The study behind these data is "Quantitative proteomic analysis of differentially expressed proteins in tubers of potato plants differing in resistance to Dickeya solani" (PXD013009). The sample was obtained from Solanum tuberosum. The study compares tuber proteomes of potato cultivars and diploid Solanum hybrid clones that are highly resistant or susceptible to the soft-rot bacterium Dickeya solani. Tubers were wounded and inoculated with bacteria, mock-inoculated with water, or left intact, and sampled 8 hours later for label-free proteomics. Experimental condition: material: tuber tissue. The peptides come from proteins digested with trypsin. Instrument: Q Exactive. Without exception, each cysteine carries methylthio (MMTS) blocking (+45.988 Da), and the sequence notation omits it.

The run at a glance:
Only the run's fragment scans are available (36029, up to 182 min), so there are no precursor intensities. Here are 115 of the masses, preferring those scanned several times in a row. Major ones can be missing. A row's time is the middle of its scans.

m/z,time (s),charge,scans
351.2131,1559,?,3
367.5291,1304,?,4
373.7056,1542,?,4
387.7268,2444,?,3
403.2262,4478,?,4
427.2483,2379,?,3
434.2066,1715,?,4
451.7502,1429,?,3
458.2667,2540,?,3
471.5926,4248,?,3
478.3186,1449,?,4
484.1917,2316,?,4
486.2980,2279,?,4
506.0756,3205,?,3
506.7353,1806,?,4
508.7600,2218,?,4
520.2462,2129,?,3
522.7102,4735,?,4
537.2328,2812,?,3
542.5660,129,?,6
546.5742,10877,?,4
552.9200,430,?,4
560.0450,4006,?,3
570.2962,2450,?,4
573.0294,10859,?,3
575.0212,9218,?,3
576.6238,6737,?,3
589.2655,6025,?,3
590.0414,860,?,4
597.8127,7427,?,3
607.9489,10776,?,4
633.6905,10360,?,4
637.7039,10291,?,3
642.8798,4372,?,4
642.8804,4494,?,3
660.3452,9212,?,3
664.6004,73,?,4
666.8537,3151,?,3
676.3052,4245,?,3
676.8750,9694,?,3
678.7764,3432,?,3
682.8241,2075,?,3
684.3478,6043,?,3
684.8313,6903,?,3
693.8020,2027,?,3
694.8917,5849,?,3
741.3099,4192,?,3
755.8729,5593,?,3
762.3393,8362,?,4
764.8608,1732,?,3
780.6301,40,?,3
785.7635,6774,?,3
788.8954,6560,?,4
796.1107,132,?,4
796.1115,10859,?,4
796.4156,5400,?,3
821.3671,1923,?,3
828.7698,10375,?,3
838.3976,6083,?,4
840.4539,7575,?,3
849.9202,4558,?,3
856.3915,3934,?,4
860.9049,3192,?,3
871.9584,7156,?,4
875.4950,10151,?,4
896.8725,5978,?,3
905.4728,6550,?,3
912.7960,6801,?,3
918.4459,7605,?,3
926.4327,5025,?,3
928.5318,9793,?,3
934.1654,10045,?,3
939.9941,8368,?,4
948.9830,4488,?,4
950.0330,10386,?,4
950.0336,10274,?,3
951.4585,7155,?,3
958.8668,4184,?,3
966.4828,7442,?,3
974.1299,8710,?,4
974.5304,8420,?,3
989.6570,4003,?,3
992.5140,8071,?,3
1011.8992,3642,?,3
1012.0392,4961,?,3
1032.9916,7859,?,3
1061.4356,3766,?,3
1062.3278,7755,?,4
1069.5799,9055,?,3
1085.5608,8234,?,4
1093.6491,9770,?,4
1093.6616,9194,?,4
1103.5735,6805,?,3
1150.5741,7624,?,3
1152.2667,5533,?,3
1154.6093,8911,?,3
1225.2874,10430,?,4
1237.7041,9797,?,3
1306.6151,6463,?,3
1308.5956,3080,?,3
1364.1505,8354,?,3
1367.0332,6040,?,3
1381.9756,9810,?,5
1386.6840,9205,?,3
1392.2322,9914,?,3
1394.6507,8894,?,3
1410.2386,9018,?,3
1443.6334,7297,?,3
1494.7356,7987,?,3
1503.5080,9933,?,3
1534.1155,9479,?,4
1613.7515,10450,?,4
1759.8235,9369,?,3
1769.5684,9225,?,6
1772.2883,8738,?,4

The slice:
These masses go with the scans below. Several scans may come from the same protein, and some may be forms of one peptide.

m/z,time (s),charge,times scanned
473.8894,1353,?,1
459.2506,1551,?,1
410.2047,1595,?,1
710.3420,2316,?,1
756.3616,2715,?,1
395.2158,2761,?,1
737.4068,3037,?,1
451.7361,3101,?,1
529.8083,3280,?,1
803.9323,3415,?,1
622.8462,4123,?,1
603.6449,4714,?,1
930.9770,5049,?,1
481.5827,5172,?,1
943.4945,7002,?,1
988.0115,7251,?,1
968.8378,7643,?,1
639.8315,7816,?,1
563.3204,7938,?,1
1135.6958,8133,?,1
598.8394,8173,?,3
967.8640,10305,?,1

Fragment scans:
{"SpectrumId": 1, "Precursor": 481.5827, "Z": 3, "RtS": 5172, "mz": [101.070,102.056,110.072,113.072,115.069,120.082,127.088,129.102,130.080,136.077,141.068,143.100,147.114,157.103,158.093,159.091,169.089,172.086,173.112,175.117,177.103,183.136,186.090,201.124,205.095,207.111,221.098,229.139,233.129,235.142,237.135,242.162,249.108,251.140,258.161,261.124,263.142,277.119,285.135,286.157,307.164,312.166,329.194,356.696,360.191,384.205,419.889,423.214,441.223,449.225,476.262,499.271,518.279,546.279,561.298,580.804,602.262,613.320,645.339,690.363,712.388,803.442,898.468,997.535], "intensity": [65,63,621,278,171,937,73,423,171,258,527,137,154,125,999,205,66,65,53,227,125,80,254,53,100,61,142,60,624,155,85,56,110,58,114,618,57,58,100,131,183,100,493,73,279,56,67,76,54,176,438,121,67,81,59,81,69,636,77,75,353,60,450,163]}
Fragment ions:
110.072,immonium H
120.082,immonium F
136.077,immonium Y
158.093,a2
159.091,immonium W
175.117,y1
186.090,b2
233.129,int(PY-CO)
237.135,int(VH)
258.161,int(VW-CO)
261.124,int(PY)
285.135,int(HF)
286.157,int(VW)
307.164,y5 2+
312.166,y3-NH3
329.194,y3
356.696,y6 2+
360.191,int(PYV)
384.205,int(VHF)
419.889,y10 3+
423.214,int(WVH)
441.223,y7-NH3 2+
476.262,y4
499.271,y8 2+
580.804,y9 2+
613.320,y5
645.339,int(PYVWV)
712.388,y6
898.468,y7
997.535,y8
Peptide call: NAPYVWVHFPGR
Probability: 0.99
Competing matches: none in contention
Protein: Aminotransferase class I/classII large domain-containing protein (KY290_030275, A0ABQ7UQ73)

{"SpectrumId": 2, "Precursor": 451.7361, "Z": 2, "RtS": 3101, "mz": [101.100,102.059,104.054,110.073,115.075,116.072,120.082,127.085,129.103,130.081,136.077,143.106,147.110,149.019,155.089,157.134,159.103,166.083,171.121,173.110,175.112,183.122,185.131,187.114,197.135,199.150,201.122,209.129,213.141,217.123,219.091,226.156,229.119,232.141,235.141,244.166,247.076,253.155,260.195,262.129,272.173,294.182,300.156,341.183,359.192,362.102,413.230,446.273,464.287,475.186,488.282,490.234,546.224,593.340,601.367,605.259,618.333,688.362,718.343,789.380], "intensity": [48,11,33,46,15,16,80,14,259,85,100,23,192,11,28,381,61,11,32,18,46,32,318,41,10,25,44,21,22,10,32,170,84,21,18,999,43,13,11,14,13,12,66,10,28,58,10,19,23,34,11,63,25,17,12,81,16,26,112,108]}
Fragment ions:
104.054,immonium M
129.103,y1-H2O
147.110,y1
157.134,a2
185.131,b2
201.122,int(ID-CO)
226.156,y2-H2O
229.119,int(ID)
244.166,y2
247.076,int(DM)
300.156,int(AID)
341.183,y3-H2O
359.192,y3
362.102,int(DMD)
475.186,int(IDMD)
490.234,y4
605.259,y5
718.343,y6
789.380,y7
Peptide call: IAIDMDPK
Probability: 0.99
Competing matches: none in contention
Protein: Peroxidase (KY290_016188, A0ABQ7VUK5)

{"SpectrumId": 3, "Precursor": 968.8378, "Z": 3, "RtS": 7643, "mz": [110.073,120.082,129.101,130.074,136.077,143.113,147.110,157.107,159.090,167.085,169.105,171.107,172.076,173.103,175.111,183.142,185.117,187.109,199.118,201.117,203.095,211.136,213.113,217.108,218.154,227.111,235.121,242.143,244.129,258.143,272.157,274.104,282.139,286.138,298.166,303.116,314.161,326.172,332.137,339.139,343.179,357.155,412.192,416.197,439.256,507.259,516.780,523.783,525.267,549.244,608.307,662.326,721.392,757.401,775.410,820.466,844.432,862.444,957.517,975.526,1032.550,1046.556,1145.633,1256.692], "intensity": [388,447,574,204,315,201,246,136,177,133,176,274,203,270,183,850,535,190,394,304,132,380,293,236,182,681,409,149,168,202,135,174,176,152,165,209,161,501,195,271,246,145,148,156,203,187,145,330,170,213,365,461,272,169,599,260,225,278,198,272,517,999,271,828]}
Fragment ions:
110.073,immonium H
217.108,b2-H2O
235.121,b2
258.143,int(SLG)
274.104,int(GDT)
286.138,int(IGD)
326.172,int(PEV)
332.137,b3-H2O
439.256,int(IPEV)
507.259,y5
516.780,b10 2+
523.783,y10 2+
525.267,int(PDAQI)
549.244,b5
608.307,y6
662.326,b6
721.392,y7
757.401,b7-H2O
775.410,b7
820.466,y8
844.432,b8-H2O
862.444,b8
957.517,b9-H2O
975.526,b9
1032.550,b10
1046.556,y10
1145.633,b11
1256.692,y12
Peptide call: HPDAQIISLGIGDTTEPIPEVITSAMAK
Probability: 0.99
Competing matches: none in contention
Protein: Aminotransferase class I/classII large domain-containing protein (KY290_030275, A0ABQ7UQ73)

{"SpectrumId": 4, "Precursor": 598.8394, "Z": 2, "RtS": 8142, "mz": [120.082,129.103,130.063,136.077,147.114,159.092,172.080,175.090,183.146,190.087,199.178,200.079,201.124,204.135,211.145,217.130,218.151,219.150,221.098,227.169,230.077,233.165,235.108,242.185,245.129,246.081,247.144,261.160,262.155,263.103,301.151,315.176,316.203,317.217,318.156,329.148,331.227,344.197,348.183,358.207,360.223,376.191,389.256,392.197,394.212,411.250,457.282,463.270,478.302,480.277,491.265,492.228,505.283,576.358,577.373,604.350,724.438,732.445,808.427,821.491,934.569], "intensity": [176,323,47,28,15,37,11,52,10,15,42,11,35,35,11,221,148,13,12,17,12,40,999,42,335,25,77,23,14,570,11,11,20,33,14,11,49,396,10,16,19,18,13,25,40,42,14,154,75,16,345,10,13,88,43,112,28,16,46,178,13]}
Fragment ions:
120.082,immonium F
201.124,y2-NH3
211.145,int(IP)
218.151,y2
219.150,int(FV-CO)
233.165,int(FI-CO)
235.108,a2
242.185,int(IK)
245.129,int(PF)
247.144,int(FV)
261.160,int(FI)
263.103,b2
344.197,int(PFV)
376.191,b3
389.256,int(FIK)
394.212,int(FVF)
411.250,y7 2+
457.282,int(IPFV)
478.302,y4
491.265,int(PFVF)
505.283,int(FIPF)
577.373,y5
604.350,int(PFVFI)
724.438,y6
732.445,int(PFVFIK)
821.491,y7
934.569,y8
Peptide call: DFIPFVFIKA
Probability: 0.50
Competing matches: DFLPFVFIKA 0.50
I/L variants: identical fragment masses.
Protein: Cysteine protease inhibitor 10 (O24383)

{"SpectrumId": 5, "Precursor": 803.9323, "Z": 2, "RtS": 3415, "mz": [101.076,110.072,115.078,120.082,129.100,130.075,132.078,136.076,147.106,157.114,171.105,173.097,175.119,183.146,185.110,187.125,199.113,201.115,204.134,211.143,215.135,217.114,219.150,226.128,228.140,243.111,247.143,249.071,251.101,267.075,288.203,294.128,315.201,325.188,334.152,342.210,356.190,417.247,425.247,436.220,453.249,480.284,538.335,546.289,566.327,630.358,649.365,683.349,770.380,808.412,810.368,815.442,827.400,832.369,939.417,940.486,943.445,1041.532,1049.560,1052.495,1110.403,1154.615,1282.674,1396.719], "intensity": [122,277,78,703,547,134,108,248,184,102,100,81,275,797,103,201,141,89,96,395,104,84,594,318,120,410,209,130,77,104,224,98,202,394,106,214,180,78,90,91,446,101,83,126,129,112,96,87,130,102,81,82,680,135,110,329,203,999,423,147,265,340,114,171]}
Fragment ions:
110.072,immonium H
175.119,y1
211.143,b2
243.111,int(NQ)
288.203,y2
325.188,b3
356.190,int(INQ)
417.247,y3
436.220,b4-NH3
453.249,b4
538.335,a5
546.289,y4
566.327,b5
649.365,b6-H2O
683.349,y5
770.380,y6
810.368,y7-NH3
827.400,y7
940.486,y8
1041.532,y9
1154.615,y10
1282.674,y11
1396.719,y12
Peptide call: PINQITIGSHEELR
Probability: 0.99
Competing matches: none in contention
Protein: Tonoplast intrinsic protein (KY290_029183, A0ABQ7UK10)

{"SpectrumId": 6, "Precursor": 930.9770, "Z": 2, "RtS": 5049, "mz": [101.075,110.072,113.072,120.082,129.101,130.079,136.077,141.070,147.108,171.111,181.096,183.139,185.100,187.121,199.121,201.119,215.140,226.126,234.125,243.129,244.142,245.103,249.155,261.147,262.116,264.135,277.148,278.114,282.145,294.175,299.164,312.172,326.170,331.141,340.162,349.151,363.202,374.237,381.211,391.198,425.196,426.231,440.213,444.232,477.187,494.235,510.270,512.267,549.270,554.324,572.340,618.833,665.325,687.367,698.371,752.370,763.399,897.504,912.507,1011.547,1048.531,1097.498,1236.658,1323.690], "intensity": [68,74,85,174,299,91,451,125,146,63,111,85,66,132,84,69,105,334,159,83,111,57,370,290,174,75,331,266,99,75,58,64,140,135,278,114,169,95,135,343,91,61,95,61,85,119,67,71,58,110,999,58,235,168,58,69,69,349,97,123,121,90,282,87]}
Fragment ions:
120.082,immonium F
129.101,y1-H2O
136.077,immonium Y
326.170,int(PID)
331.141,int(NFS-H2O)
340.162,int(PQN)
349.151,int(NFS)
363.202,a3
374.237,y3
391.198,b3
426.231,int(PTLN)
440.213,int(NPID)
554.324,y5-H2O
572.340,y5
618.833,y11 2+
665.325,int(PQNPID)
687.367,y6
897.504,y8
1011.547,y9
1236.658,y11
1323.690,y12
Peptide call: IYNFSPQNPIDPTLNK
Probability: 0.99
Competing matches: none in contention
Protein: Peroxidase (KY290_016188, A0ABQ7VUK5)

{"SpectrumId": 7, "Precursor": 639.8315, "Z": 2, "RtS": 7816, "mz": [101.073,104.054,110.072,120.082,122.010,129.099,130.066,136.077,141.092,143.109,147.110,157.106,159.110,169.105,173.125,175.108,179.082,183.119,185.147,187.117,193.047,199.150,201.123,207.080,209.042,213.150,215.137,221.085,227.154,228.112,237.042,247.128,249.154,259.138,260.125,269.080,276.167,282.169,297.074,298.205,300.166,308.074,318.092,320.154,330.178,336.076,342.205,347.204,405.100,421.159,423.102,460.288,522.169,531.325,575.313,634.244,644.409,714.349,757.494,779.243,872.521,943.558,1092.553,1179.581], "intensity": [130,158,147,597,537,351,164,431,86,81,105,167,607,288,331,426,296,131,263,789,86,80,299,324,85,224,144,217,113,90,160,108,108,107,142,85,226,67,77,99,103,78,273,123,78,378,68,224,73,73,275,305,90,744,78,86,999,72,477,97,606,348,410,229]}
Fragment ions:
259.138,y2-NH3
276.167,y2
308.074,int(SCA)
318.092,b3-H2O
330.178,y3-NH3
342.205,int(DIL)
347.204,y3
423.102,int(SCAD)
460.288,y4
522.169,b5
531.325,y5
644.409,y6
757.494,y7
872.521,y8
943.558,y9
1092.553,y10
1179.581,y11
Peptide call: VSCADILALATR
Probability: 0.75
Competing matches: VSCADIIALATR 0.20
I/L variants: identical fragment masses.
Protein: Peroxidase (KY290_016188, A0ABQ7VUK5)

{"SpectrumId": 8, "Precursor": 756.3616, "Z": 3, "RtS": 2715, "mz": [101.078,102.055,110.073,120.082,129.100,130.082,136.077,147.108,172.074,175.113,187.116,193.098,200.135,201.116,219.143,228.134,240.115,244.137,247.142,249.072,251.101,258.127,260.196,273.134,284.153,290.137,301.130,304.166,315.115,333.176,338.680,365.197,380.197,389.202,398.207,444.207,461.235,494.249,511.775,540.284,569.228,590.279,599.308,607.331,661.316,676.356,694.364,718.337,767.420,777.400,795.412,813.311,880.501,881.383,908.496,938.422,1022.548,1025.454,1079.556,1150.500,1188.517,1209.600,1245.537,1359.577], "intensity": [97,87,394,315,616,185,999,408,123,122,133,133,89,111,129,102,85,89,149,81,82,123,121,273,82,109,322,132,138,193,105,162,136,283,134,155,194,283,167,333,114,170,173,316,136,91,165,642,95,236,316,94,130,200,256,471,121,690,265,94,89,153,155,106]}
Fragment ions:
102.055,immonium E
110.073,immonium H
136.077,immonium Y
172.074,int(NG)
228.134,int(LN)
251.101,int(YS)
304.166,b5 2+
333.176,y3
338.680,b6-H2O 2+
389.202,b7-H2O 2+
398.207,b7 2+
444.207,y4-NH3
461.235,y4
494.249,b4
511.775,b9 2+
540.284,b10 2+
590.279,y5
607.331,b5
661.316,y6
676.356,b6-H2O
694.364,b6
718.337,y7
767.420,a7
777.400,b7-H2O
795.412,b7
880.501,a8
908.496,b8
938.422,y9
1022.548,b9
1025.454,y10
1079.556,b10
1188.517,y11
1245.537,y12
1359.577,y13
Peptide call: RAHELSTLNGYSGYGAEQGEK
Probability: 0.99
Competing matches: none in contention
Protein: Aminotransferase class I/classII large domain-containing protein (KY290_030275, A0ABQ7UQ73)

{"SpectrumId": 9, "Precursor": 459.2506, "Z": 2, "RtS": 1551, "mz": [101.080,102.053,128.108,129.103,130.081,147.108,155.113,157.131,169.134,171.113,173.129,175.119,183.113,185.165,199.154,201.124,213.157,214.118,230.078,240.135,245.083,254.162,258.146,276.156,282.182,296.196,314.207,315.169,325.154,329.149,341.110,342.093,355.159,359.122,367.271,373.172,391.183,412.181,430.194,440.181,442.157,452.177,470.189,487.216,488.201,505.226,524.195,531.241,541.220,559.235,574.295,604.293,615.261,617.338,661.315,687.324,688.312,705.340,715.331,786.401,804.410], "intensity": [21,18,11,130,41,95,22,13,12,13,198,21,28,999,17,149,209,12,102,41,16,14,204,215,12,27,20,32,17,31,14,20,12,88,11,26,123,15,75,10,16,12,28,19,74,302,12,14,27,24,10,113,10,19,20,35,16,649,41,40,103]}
Fragment ions:
129.103,y1-H2O
173.129,int(VT-CO)
183.113,int(VT-H2O)
185.165,a2
201.124,int(VT)
213.157,b2
214.118,int(VN)
230.078,int(ND)
258.146,y2-H2O
276.156,y2
296.196,b3-H2O
314.207,b3
315.169,int(TVN)
341.110,int(NDE-H2O)
359.122,int(NDE)
373.172,y3-H2O
391.183,y3
430.194,int(TVND)
487.216,y4-H2O
488.201,y4-NH3
505.226,y4
604.293,y5
687.324,y6-H2O
688.312,y6-NH3
705.340,y6
786.401,y7-H2O
804.410,y7
Peptide call: LVTVNDEK
Probability: 0.99
Competing matches: none in contention
Protein: Cysteine protease inhibitor 10 (O24383)

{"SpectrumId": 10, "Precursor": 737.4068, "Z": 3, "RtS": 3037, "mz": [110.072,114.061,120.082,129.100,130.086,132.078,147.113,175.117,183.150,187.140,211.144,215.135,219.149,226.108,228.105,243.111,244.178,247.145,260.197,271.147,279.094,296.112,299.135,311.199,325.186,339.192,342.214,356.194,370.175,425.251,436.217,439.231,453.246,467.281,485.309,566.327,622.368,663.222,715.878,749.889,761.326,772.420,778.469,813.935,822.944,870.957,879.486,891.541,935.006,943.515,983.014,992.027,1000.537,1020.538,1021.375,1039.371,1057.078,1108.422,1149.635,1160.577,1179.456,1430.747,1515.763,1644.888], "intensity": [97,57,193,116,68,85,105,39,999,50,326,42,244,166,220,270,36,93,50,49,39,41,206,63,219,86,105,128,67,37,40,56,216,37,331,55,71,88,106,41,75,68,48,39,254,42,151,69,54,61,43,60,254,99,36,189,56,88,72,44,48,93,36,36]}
Compared with scan 5, the neutral mass is about 603.35 Da heavier. Recurring here: that scan's b2, b3, b4 and b5. Moved by the same mass: that scan's y1 to 778.469 (y7 here), y4 to 1149.635 (y10 here), y7 to 1430.747 (y13 here), y9 to 1644.888 (y15 here).
Fragment ions:
110.072,immonium H
130.086,y1-NH3
147.113,y1
183.150,a2
211.144,b2
243.111,int(NQ)
260.197,y2
325.186,b3
356.194,int(INQ)
425.251,a4
436.217,b4-NH3
453.246,b4
485.309,y5
566.327,b5
622.368,y6
715.878,y13 2+
772.420,y14 2+
778.469,y7
813.935,y15-H2O 2+
822.944,y15 2+
879.486,y16 2+
935.006,y17-NH3 2+
943.515,y17 2+
992.027,y18-NH3 2+
1000.537,y18 2+
1057.078,y19 2+
1149.635,y10
1430.747,y13
1644.888,y15
Peptide call: PINQITIGSHEELRHPGALK
Probability: 0.99
Competing matches: none in contention
Protein: Tonoplast intrinsic protein (KY290_029183, A0ABQ7UK10)

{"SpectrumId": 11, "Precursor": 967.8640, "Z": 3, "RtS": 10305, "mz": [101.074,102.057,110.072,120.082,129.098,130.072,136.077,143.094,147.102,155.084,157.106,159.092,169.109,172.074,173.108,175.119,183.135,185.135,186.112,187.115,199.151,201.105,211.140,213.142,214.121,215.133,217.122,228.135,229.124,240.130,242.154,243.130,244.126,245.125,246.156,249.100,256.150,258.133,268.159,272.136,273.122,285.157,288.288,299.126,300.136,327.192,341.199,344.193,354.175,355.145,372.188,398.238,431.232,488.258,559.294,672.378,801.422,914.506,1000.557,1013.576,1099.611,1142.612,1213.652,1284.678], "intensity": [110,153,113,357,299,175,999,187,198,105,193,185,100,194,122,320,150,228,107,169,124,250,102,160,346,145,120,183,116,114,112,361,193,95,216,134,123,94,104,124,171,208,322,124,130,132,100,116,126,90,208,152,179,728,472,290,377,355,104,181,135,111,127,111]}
Fragment ions:
136.077,immonium Y
175.119,y1
244.126,b3
246.156,y2
344.193,a5
354.175,b5-H2O
372.188,b5
431.232,y4
488.258,y5
559.294,y6
672.378,y7
801.422,y8
914.506,y9
1000.557,b11
1013.576,y10
1099.611,b12
1142.612,y11
1213.652,y12
1284.678,y13
Peptide call: VGSGAPIYLAAVLEYLAAEVLELAGNAAR
Probability: 0.99
Competing matches: none in contention
Protein: Histone H2A (LOC102598032, M1CB05)

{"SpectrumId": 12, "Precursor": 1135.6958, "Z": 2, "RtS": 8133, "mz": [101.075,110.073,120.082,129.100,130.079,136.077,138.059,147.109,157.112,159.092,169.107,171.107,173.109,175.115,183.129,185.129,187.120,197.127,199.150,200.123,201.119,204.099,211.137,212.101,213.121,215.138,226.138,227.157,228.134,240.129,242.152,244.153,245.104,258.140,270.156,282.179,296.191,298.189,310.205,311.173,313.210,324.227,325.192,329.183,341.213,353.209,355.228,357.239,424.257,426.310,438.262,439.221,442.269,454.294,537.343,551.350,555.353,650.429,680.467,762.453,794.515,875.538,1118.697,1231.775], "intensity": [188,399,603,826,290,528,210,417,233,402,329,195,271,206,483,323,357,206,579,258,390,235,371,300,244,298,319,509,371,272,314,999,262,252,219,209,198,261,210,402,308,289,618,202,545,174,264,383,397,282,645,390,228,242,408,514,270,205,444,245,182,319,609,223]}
Fragment ions:
355.228,b4
426.310,a5
454.294,b5
537.343,b6-H2O
555.353,b6
650.429,b7-H2O
680.467,y6
794.515,y7
1118.697,y10
1231.775,y11
Peptide call: LLAGVTIASGGVLPNINPILLPK
Probability: 0.90
Competing matches: none in contention
Protein: Histone H2A (LOC102598032, M1CB05)

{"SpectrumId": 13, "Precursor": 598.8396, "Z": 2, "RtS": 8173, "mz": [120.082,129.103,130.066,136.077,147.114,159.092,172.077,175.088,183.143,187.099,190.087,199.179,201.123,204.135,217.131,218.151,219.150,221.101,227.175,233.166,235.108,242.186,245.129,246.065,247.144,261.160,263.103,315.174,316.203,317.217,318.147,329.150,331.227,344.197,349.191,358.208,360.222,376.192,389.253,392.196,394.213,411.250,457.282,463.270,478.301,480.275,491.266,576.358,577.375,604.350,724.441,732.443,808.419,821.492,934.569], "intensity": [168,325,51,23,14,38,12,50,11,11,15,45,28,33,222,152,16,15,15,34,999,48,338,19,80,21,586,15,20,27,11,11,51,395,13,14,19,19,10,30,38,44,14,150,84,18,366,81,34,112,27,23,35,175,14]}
Fragment ions:
120.082,immonium F
201.123,y2-NH3
218.151,y2
219.150,int(FV-CO)
233.166,int(FI-CO)
235.108,a2
242.186,int(IK)
245.129,int(PF)
247.144,int(FV)
261.160,int(FI)
263.103,b2
344.197,int(PFV)
376.192,b3
389.253,int(FIK)
394.213,int(FVF)
411.250,y7 2+
457.282,int(IPFV)
478.301,y4
491.266,int(PFVF)
577.375,y5
604.350,int(PFVFI)
724.441,y6
732.443,int(PFVFIK)
821.492,y7
934.569,y8
Peptide call: DFIPFVFIKA
Probability: 0.50
Competing matches: DFLPFVFIKA 0.50
I/L variants: identical fragment masses.
Protein: Cysteine protease inhibitor 10 (O24383)

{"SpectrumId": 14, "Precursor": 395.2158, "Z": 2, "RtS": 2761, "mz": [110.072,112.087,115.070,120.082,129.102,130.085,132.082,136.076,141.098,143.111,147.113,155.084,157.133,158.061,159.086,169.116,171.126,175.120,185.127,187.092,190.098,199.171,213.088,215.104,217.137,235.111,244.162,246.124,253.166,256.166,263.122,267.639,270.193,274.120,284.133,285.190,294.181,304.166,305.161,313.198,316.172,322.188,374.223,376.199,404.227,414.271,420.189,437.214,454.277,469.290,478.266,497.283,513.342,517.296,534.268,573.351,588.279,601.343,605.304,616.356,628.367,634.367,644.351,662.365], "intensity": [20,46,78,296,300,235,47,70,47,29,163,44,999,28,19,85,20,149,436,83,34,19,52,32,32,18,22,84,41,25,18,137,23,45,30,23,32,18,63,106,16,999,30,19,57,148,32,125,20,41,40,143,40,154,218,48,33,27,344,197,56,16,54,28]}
Fragment ions:
112.087,immonium R-NH3
120.082,immonium F
157.133,a2
175.120,y1
185.127,b2
213.088,int(PD)
256.166,b3
267.639,y4 2+
305.161,y2-NH3
322.188,y2
420.189,y3-NH3
437.214,y3
534.268,y4
588.279,y5-NH3
605.304,y5
Peptide call: AIAPDFR
Probability: 0.95
Competing matches: none in contention
Protein: AB hydrolase-1 domain-containing protein (KY290_014583, A0ABQ7VQ23)

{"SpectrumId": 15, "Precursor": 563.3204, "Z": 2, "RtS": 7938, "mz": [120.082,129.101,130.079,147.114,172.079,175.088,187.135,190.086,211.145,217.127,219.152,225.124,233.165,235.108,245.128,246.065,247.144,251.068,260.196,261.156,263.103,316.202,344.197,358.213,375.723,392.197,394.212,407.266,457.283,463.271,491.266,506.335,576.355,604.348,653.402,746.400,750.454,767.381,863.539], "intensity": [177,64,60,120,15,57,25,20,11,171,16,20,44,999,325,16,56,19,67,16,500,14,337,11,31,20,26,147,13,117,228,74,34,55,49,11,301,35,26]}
Fragment ions:
120.082,immonium F
129.101,y1-H2O
147.114,y1
211.145,int(IP)
235.108,a2
245.128,int(PF)
247.144,int(FV)
260.196,y2
263.103,b2
344.197,int(PFV)
358.213,int(FIP)
394.212,int(FVF)
407.266,y3
457.283,int(IPFV)
491.266,int(PFVF)
506.335,y4
604.348,int(PFVFI)
653.402,y5
750.454,y6
863.539,y7
Peptide call: DFIPFVFIK
Probability: 0.50
Competing matches: DFLPFVFIK 0.50
I/L variants: identical fragment masses.
Protein: Cysteine protease inhibitor 10 (O24383)

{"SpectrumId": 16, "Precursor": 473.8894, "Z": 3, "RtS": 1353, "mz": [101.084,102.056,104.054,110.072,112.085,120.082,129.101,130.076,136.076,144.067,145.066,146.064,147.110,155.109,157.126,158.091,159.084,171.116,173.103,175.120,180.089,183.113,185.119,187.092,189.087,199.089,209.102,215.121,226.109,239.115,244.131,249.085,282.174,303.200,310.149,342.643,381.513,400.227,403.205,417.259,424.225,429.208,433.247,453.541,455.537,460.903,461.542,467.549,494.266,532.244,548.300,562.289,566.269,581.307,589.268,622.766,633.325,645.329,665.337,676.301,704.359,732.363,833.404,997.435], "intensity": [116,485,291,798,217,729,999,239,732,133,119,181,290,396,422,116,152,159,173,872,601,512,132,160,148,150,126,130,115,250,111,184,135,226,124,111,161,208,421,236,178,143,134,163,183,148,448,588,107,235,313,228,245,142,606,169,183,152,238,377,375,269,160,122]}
Fragment ions:
102.056,immonium E
110.072,immonium H
112.085,immonium R-NH3
136.076,immonium Y
158.091,y1-NH3
175.120,y1
310.149,int(THA)
403.205,y3
494.266,b5
532.244,y4
581.307,b6
589.268,y5
676.301,y6
997.435,y9
Peptide call: ALTHASYSGENNR
Probability: 0.90
Competing matches: none in contention
Protein: RNA binding protein (LOC102590289, M1C9S6)

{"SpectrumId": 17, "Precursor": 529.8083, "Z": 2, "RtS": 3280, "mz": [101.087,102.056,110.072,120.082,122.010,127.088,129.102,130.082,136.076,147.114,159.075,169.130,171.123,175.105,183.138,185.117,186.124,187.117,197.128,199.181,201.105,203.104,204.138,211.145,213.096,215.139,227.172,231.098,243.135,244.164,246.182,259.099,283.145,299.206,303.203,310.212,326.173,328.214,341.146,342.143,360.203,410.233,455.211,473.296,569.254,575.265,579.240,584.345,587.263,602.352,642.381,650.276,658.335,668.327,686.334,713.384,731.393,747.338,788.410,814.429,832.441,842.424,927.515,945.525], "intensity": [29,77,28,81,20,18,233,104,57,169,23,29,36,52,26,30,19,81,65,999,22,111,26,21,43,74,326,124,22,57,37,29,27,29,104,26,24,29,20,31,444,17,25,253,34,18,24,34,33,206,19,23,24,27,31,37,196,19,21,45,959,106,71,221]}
Fragment ions:
102.056,immonium E
129.102,y1-H2O
147.114,y1
197.128,int(LT-H2O)
199.181,a2
203.104,int(TE-CO)
215.139,int(LT)
227.172,b2
231.098,int(TE)
243.135,int(EI)
246.182,y2
303.203,y3
310.212,b3-H2O
584.345,y6-H2O
602.352,y6
713.384,y7-H2O
731.393,y7
814.429,y8-H2O
832.441,y8
927.515,y9-H2O
945.525,y9
Peptide call: ILTEEIGGVK
Probability: 0.99
Competing matches: none in contention
Protein: Eukaryotic translation initiation factor 3 subunit I (KY290_009167, A0ABQ7WAH6)

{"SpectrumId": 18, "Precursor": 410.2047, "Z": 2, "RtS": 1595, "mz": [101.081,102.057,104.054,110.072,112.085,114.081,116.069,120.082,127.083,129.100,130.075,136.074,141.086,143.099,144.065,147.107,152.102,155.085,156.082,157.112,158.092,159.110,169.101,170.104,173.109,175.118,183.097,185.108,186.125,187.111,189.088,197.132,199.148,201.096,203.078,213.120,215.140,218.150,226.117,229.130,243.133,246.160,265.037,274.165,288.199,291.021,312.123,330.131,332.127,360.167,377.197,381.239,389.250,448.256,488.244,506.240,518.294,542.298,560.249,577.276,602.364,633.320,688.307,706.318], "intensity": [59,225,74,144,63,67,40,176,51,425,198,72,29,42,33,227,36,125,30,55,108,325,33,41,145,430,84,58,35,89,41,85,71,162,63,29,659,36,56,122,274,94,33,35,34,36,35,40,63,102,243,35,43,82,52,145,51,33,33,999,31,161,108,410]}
Fragment ions:
104.054,immonium M
158.092,y1-NH3
175.118,y1
215.140,a2
229.130,y2-NH3
243.133,b2
330.131,int(EAE)
332.127,int(AEM)
360.167,y3-NH3
377.197,y3
506.240,y4
560.249,y5-NH3
577.276,y5
688.307,y6-H2O
706.318,y6
Peptide call: LEAEMAR
Probability: 0.50
Competing matches: IEAEMAR 0.50
I/L variants: identical fragment masses.
Protein: Uncharacterized protein (KY290_023254, A0ABQ7V6T8)

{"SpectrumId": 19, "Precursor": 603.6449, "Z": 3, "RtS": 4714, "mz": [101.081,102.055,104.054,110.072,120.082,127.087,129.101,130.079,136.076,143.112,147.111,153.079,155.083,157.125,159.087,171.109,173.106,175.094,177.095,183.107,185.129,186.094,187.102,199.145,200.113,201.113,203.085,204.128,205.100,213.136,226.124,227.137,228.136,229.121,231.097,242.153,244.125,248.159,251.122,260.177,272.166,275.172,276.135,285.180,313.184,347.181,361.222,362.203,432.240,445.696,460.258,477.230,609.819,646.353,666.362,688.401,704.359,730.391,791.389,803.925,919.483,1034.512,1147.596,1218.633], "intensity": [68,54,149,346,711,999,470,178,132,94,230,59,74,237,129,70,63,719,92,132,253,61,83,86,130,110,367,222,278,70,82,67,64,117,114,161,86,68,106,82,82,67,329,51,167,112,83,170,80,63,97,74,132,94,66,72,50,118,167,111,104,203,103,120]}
Fragment ions:
104.054,immonium M
120.082,immonium F
129.101,y1-H2O
147.111,y1
203.085,b2
275.172,y3
276.135,int(FGA)
362.203,y4
477.230,y5
609.819,y12 2+
666.362,y13 2+
704.359,y7
730.391,y15 2+
791.389,y8
803.925,y16 2+
919.483,y9
1034.512,y10
1147.596,y11
1218.633,y12
Peptide call: AMFGAIAIDKSNLDSAGK
Probability: 0.99
Competing matches: none in contention
Protein: RNA binding protein (LOC102590289, M1C9S6)

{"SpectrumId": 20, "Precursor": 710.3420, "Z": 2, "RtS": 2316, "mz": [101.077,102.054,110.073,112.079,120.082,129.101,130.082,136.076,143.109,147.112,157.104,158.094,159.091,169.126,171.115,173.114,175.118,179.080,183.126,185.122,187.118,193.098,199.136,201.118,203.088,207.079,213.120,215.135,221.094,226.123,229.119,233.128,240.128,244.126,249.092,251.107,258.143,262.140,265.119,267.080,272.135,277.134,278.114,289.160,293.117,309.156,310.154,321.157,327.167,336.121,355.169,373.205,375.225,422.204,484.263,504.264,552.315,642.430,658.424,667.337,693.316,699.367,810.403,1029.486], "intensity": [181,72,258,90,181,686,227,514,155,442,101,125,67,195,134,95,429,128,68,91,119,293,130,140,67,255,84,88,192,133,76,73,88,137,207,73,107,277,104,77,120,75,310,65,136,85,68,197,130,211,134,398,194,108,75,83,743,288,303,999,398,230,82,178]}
Fragment ions:
102.054,immonium E
129.101,y1-H2O
136.076,immonium Y
147.112,y1
193.098,a2
221.094,b2
258.143,y2-H2O
278.114,b3
309.156,int(QPT-H2O)
327.167,int(QPT)
373.205,y3
699.367,y6
810.403,y7-NH3
1029.486,y9
Peptide call: GYGLSDQPTQPEK
Probability: 0.99
Competing matches: none in contention
Protein: AB hydrolase-1 domain-containing protein (KY290_014583, A0ABQ7VQ23)

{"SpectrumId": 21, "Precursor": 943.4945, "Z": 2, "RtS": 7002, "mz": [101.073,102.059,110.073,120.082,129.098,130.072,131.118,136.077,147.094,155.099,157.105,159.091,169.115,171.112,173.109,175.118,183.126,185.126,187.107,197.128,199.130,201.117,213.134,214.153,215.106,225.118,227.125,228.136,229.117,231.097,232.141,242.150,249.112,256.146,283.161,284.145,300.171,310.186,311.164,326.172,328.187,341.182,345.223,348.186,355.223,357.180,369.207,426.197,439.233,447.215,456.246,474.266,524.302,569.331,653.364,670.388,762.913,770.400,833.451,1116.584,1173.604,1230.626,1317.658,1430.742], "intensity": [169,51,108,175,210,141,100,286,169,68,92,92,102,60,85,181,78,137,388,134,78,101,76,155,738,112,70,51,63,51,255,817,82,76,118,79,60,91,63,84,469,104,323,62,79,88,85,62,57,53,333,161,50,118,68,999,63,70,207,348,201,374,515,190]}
Fragment ions:
136.077,immonium Y
159.091,immonium W
171.112,int(LG)
175.118,y1
187.107,a2
197.128,int(PV)
214.153,int(IQ-CO)
229.117,int(VE)
232.141,y2
242.150,int(IQ)
326.172,int(PVE)
328.187,b3
345.223,y3
456.246,b4
474.266,y4
569.331,b5
653.364,y6-NH3
670.388,y6
770.400,b8
833.451,y7
1116.584,y9
1173.604,y10
1230.626,y11
1317.658,y12
1430.742,y13
Peptide call: DVIQLSGGPWYPVELGR
Probability: 0.99
Competing matches: none in contention
Protein: Peroxidase (KY290_016188, A0ABQ7VUK5)

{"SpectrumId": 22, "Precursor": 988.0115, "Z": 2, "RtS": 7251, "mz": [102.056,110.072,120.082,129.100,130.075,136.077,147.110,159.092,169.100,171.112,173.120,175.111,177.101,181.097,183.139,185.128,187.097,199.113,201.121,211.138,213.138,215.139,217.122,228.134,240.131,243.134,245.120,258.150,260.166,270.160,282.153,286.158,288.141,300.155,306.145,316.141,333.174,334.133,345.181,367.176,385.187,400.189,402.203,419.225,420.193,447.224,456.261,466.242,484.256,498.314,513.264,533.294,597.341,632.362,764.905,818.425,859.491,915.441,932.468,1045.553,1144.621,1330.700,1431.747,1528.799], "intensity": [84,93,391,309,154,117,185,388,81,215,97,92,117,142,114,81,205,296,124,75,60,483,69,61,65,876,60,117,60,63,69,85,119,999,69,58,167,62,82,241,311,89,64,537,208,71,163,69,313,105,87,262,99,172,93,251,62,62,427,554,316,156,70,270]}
Fragment ions:
102.056,immonium E
120.082,immonium F
147.110,y1
159.092,immonium W
201.121,int(LS)
215.139,a2
228.134,int(IN)
243.134,b2
300.155,b3
333.174,y3
367.176,int(PTW-H2O)
385.187,int(PTW)
402.203,y4-H2O
447.224,b4
484.256,int(PTWV)
533.294,y5
597.341,int(PTWVI)
632.362,y6
764.905,y14 2+
818.425,y8
915.441,y9-NH3
932.468,y9
1045.553,y10
1144.621,y11
1330.700,y12
1431.747,y13
1528.799,y14
Peptide call: LEGFPTWVINGEVLSGEK
Probability: 0.99
Competing matches: none in contention
Protein: Vitamin K epoxide reductase domain-containing protein (KY290_014928, A0ABQ7VR14)

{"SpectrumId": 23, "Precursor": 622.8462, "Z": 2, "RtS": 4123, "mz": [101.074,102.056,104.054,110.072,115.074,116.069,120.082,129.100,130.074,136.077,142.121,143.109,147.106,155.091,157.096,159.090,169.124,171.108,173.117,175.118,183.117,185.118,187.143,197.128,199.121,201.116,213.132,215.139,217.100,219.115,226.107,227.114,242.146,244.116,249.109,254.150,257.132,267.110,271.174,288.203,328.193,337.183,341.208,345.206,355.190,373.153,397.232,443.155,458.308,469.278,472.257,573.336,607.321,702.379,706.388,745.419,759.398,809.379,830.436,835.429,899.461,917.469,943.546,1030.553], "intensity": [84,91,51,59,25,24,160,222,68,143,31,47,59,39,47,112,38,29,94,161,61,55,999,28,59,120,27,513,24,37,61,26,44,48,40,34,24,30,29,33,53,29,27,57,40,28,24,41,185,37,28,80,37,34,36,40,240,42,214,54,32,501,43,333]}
Fragment ions:
102.056,immonium E
175.118,y1
187.143,a2
197.128,b2-H2O
215.139,b2
271.174,y2-NH3
288.203,y2
458.308,y4
573.336,y5
702.379,y6
759.398,y7
830.436,y8
899.461,y9-H2O
917.469,y9
1030.553,y10
Peptide call: TIISAGEDAVIR
Probability: 0.99
Competing matches: none in contention
Protein: Eukaryotic translation initiation factor 3 subunit I (KY290_009167, A0ABQ7WAH6)

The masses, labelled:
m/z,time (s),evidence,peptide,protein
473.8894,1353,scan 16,ALTHASYSGENNR,RNA binding protein (M1C9S6)
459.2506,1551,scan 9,LVTVNDEK,Cysteine protease inhibitor 10 (O24383)
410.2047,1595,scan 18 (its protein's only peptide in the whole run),LEAEMAR (I or L uncertain),Uncharacterized protein (A0ABQ7V6T8) (rests on one peptide)
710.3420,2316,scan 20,GYGLSDQPTQPEK,AB hydrolase-1 domain-containing protein (A0ABQ7VQ23)
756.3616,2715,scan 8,RAHELSTLNGYSGYGAEQGEK,Aminotransferase class I/classII large domain-containing protein (A0ABQ7UQ73)
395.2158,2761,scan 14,AIAPDFR,AB hydrolase-1 domain-containing protein (A0ABQ7VQ23)
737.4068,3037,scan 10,PINQITIGSHEELRHPGALK,Tonoplast intrinsic protein (A0ABQ7UK10)
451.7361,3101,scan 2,IAIDMDPK,Peroxidase (A0ABQ7VUK5)
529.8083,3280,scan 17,ILTEEIGGVK,Eukaryotic translation initiation factor 3 subunit I (A0ABQ7WAH6)
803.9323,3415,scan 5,PINQITIGSHEELR,Tonoplast intrinsic protein (A0ABQ7UK10)
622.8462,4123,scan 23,TIISAGEDAVIR,Eukaryotic translation initiation factor 3 subunit I (A0ABQ7WAH6)
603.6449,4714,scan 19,AMFGAIAIDKSNLDSAGK,RNA binding protein (M1C9S6)
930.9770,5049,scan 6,IYNFSPQNPIDPTLNK,Peroxidase (A0ABQ7VUK5)
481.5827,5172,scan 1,NAPYVWVHFPGR,Aminotransferase class I/classII large domain-containing protein (A0ABQ7UQ73)
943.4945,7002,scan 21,DVIQLSGGPWYPVELGR,Peroxidase (A0ABQ7VUK5)
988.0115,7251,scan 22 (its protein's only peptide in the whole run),LEGFPTWVINGEVLSGEK,Vitamin K epoxide reductase domain-containing protein (A0ABQ7VR14) (rests on one peptide)
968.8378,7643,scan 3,HPDAQIISLGIGDTTEPIPEVITSAMAK,Aminotransferase class I/classII large domain-containing protein (A0ABQ7UQ73)
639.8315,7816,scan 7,VSCADILALATR (I or L uncertain),Peroxidase (A0ABQ7VUK5)
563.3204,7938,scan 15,DFIPFVFIK (I or L uncertain),Cysteine protease inhibitor 10 (O24383)
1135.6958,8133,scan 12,LLAGVTIASGGVLPNINPILLPK,Histone H2A (M1CB05)
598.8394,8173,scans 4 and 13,DFIPFVFIKA (I or L uncertain),Cysteine protease inhibitor 10 (O24383)
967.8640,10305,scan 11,VGSGAPIYLAAVLEYLAAEVLELAGNAAR,Histone H2A (M1CB05)

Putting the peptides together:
- Scans 1, 3 and 8: 3 peptides of Aminotransferase class I/classII large domain-containing protein (KY290_030275, A0ABQ7UQ73). These scans cover residues 88-136 and 396-407 of its 461 residues.
- Scans 2, 6, 7 and 21: 4 peptides of Peroxidase (KY290_016188, A0ABQ7VUK5). These scans cover residues 126-154, 214-229 and 247-254 of its 332 residues.
- Scans 4, 9, 13 and 15: 3 peptides of Cysteine protease inhibitor 10 (O24383). These scans cover residues 169-186 of its 186 residues.
- Scans 5 and 10: 2 peptides of Tonoplast intrinsic protein (KY290_029183, A0ABQ7UK10). These scans cover residues 2-21 of its 250 residues.
- Scans 11 and 12: 2 peptides of Histone H2A (LOC102598032, M1CB05). These scans cover residues 50-78 and 103-125 of its 146 residues.
- Scans 14 and 20: 2 peptides of AB hydrolase-1 domain-containing protein (KY290_014583, A0ABQ7VQ23). These scans cover residues 56-75 of its 336 residues.
- Scans 16 and 19: 2 peptides of RNA binding protein (LOC102590289, M1C9S6). These scans cover residues 65-77 and 155-172 of its 188 residues.
- Scans 17 and 23: 2 peptides of Eukaryotic translation initiation factor 3 subunit I (KY290_009167, A0ABQ7WAH6). These scans cover residues 160-171 and 276-285 of its 326 residues.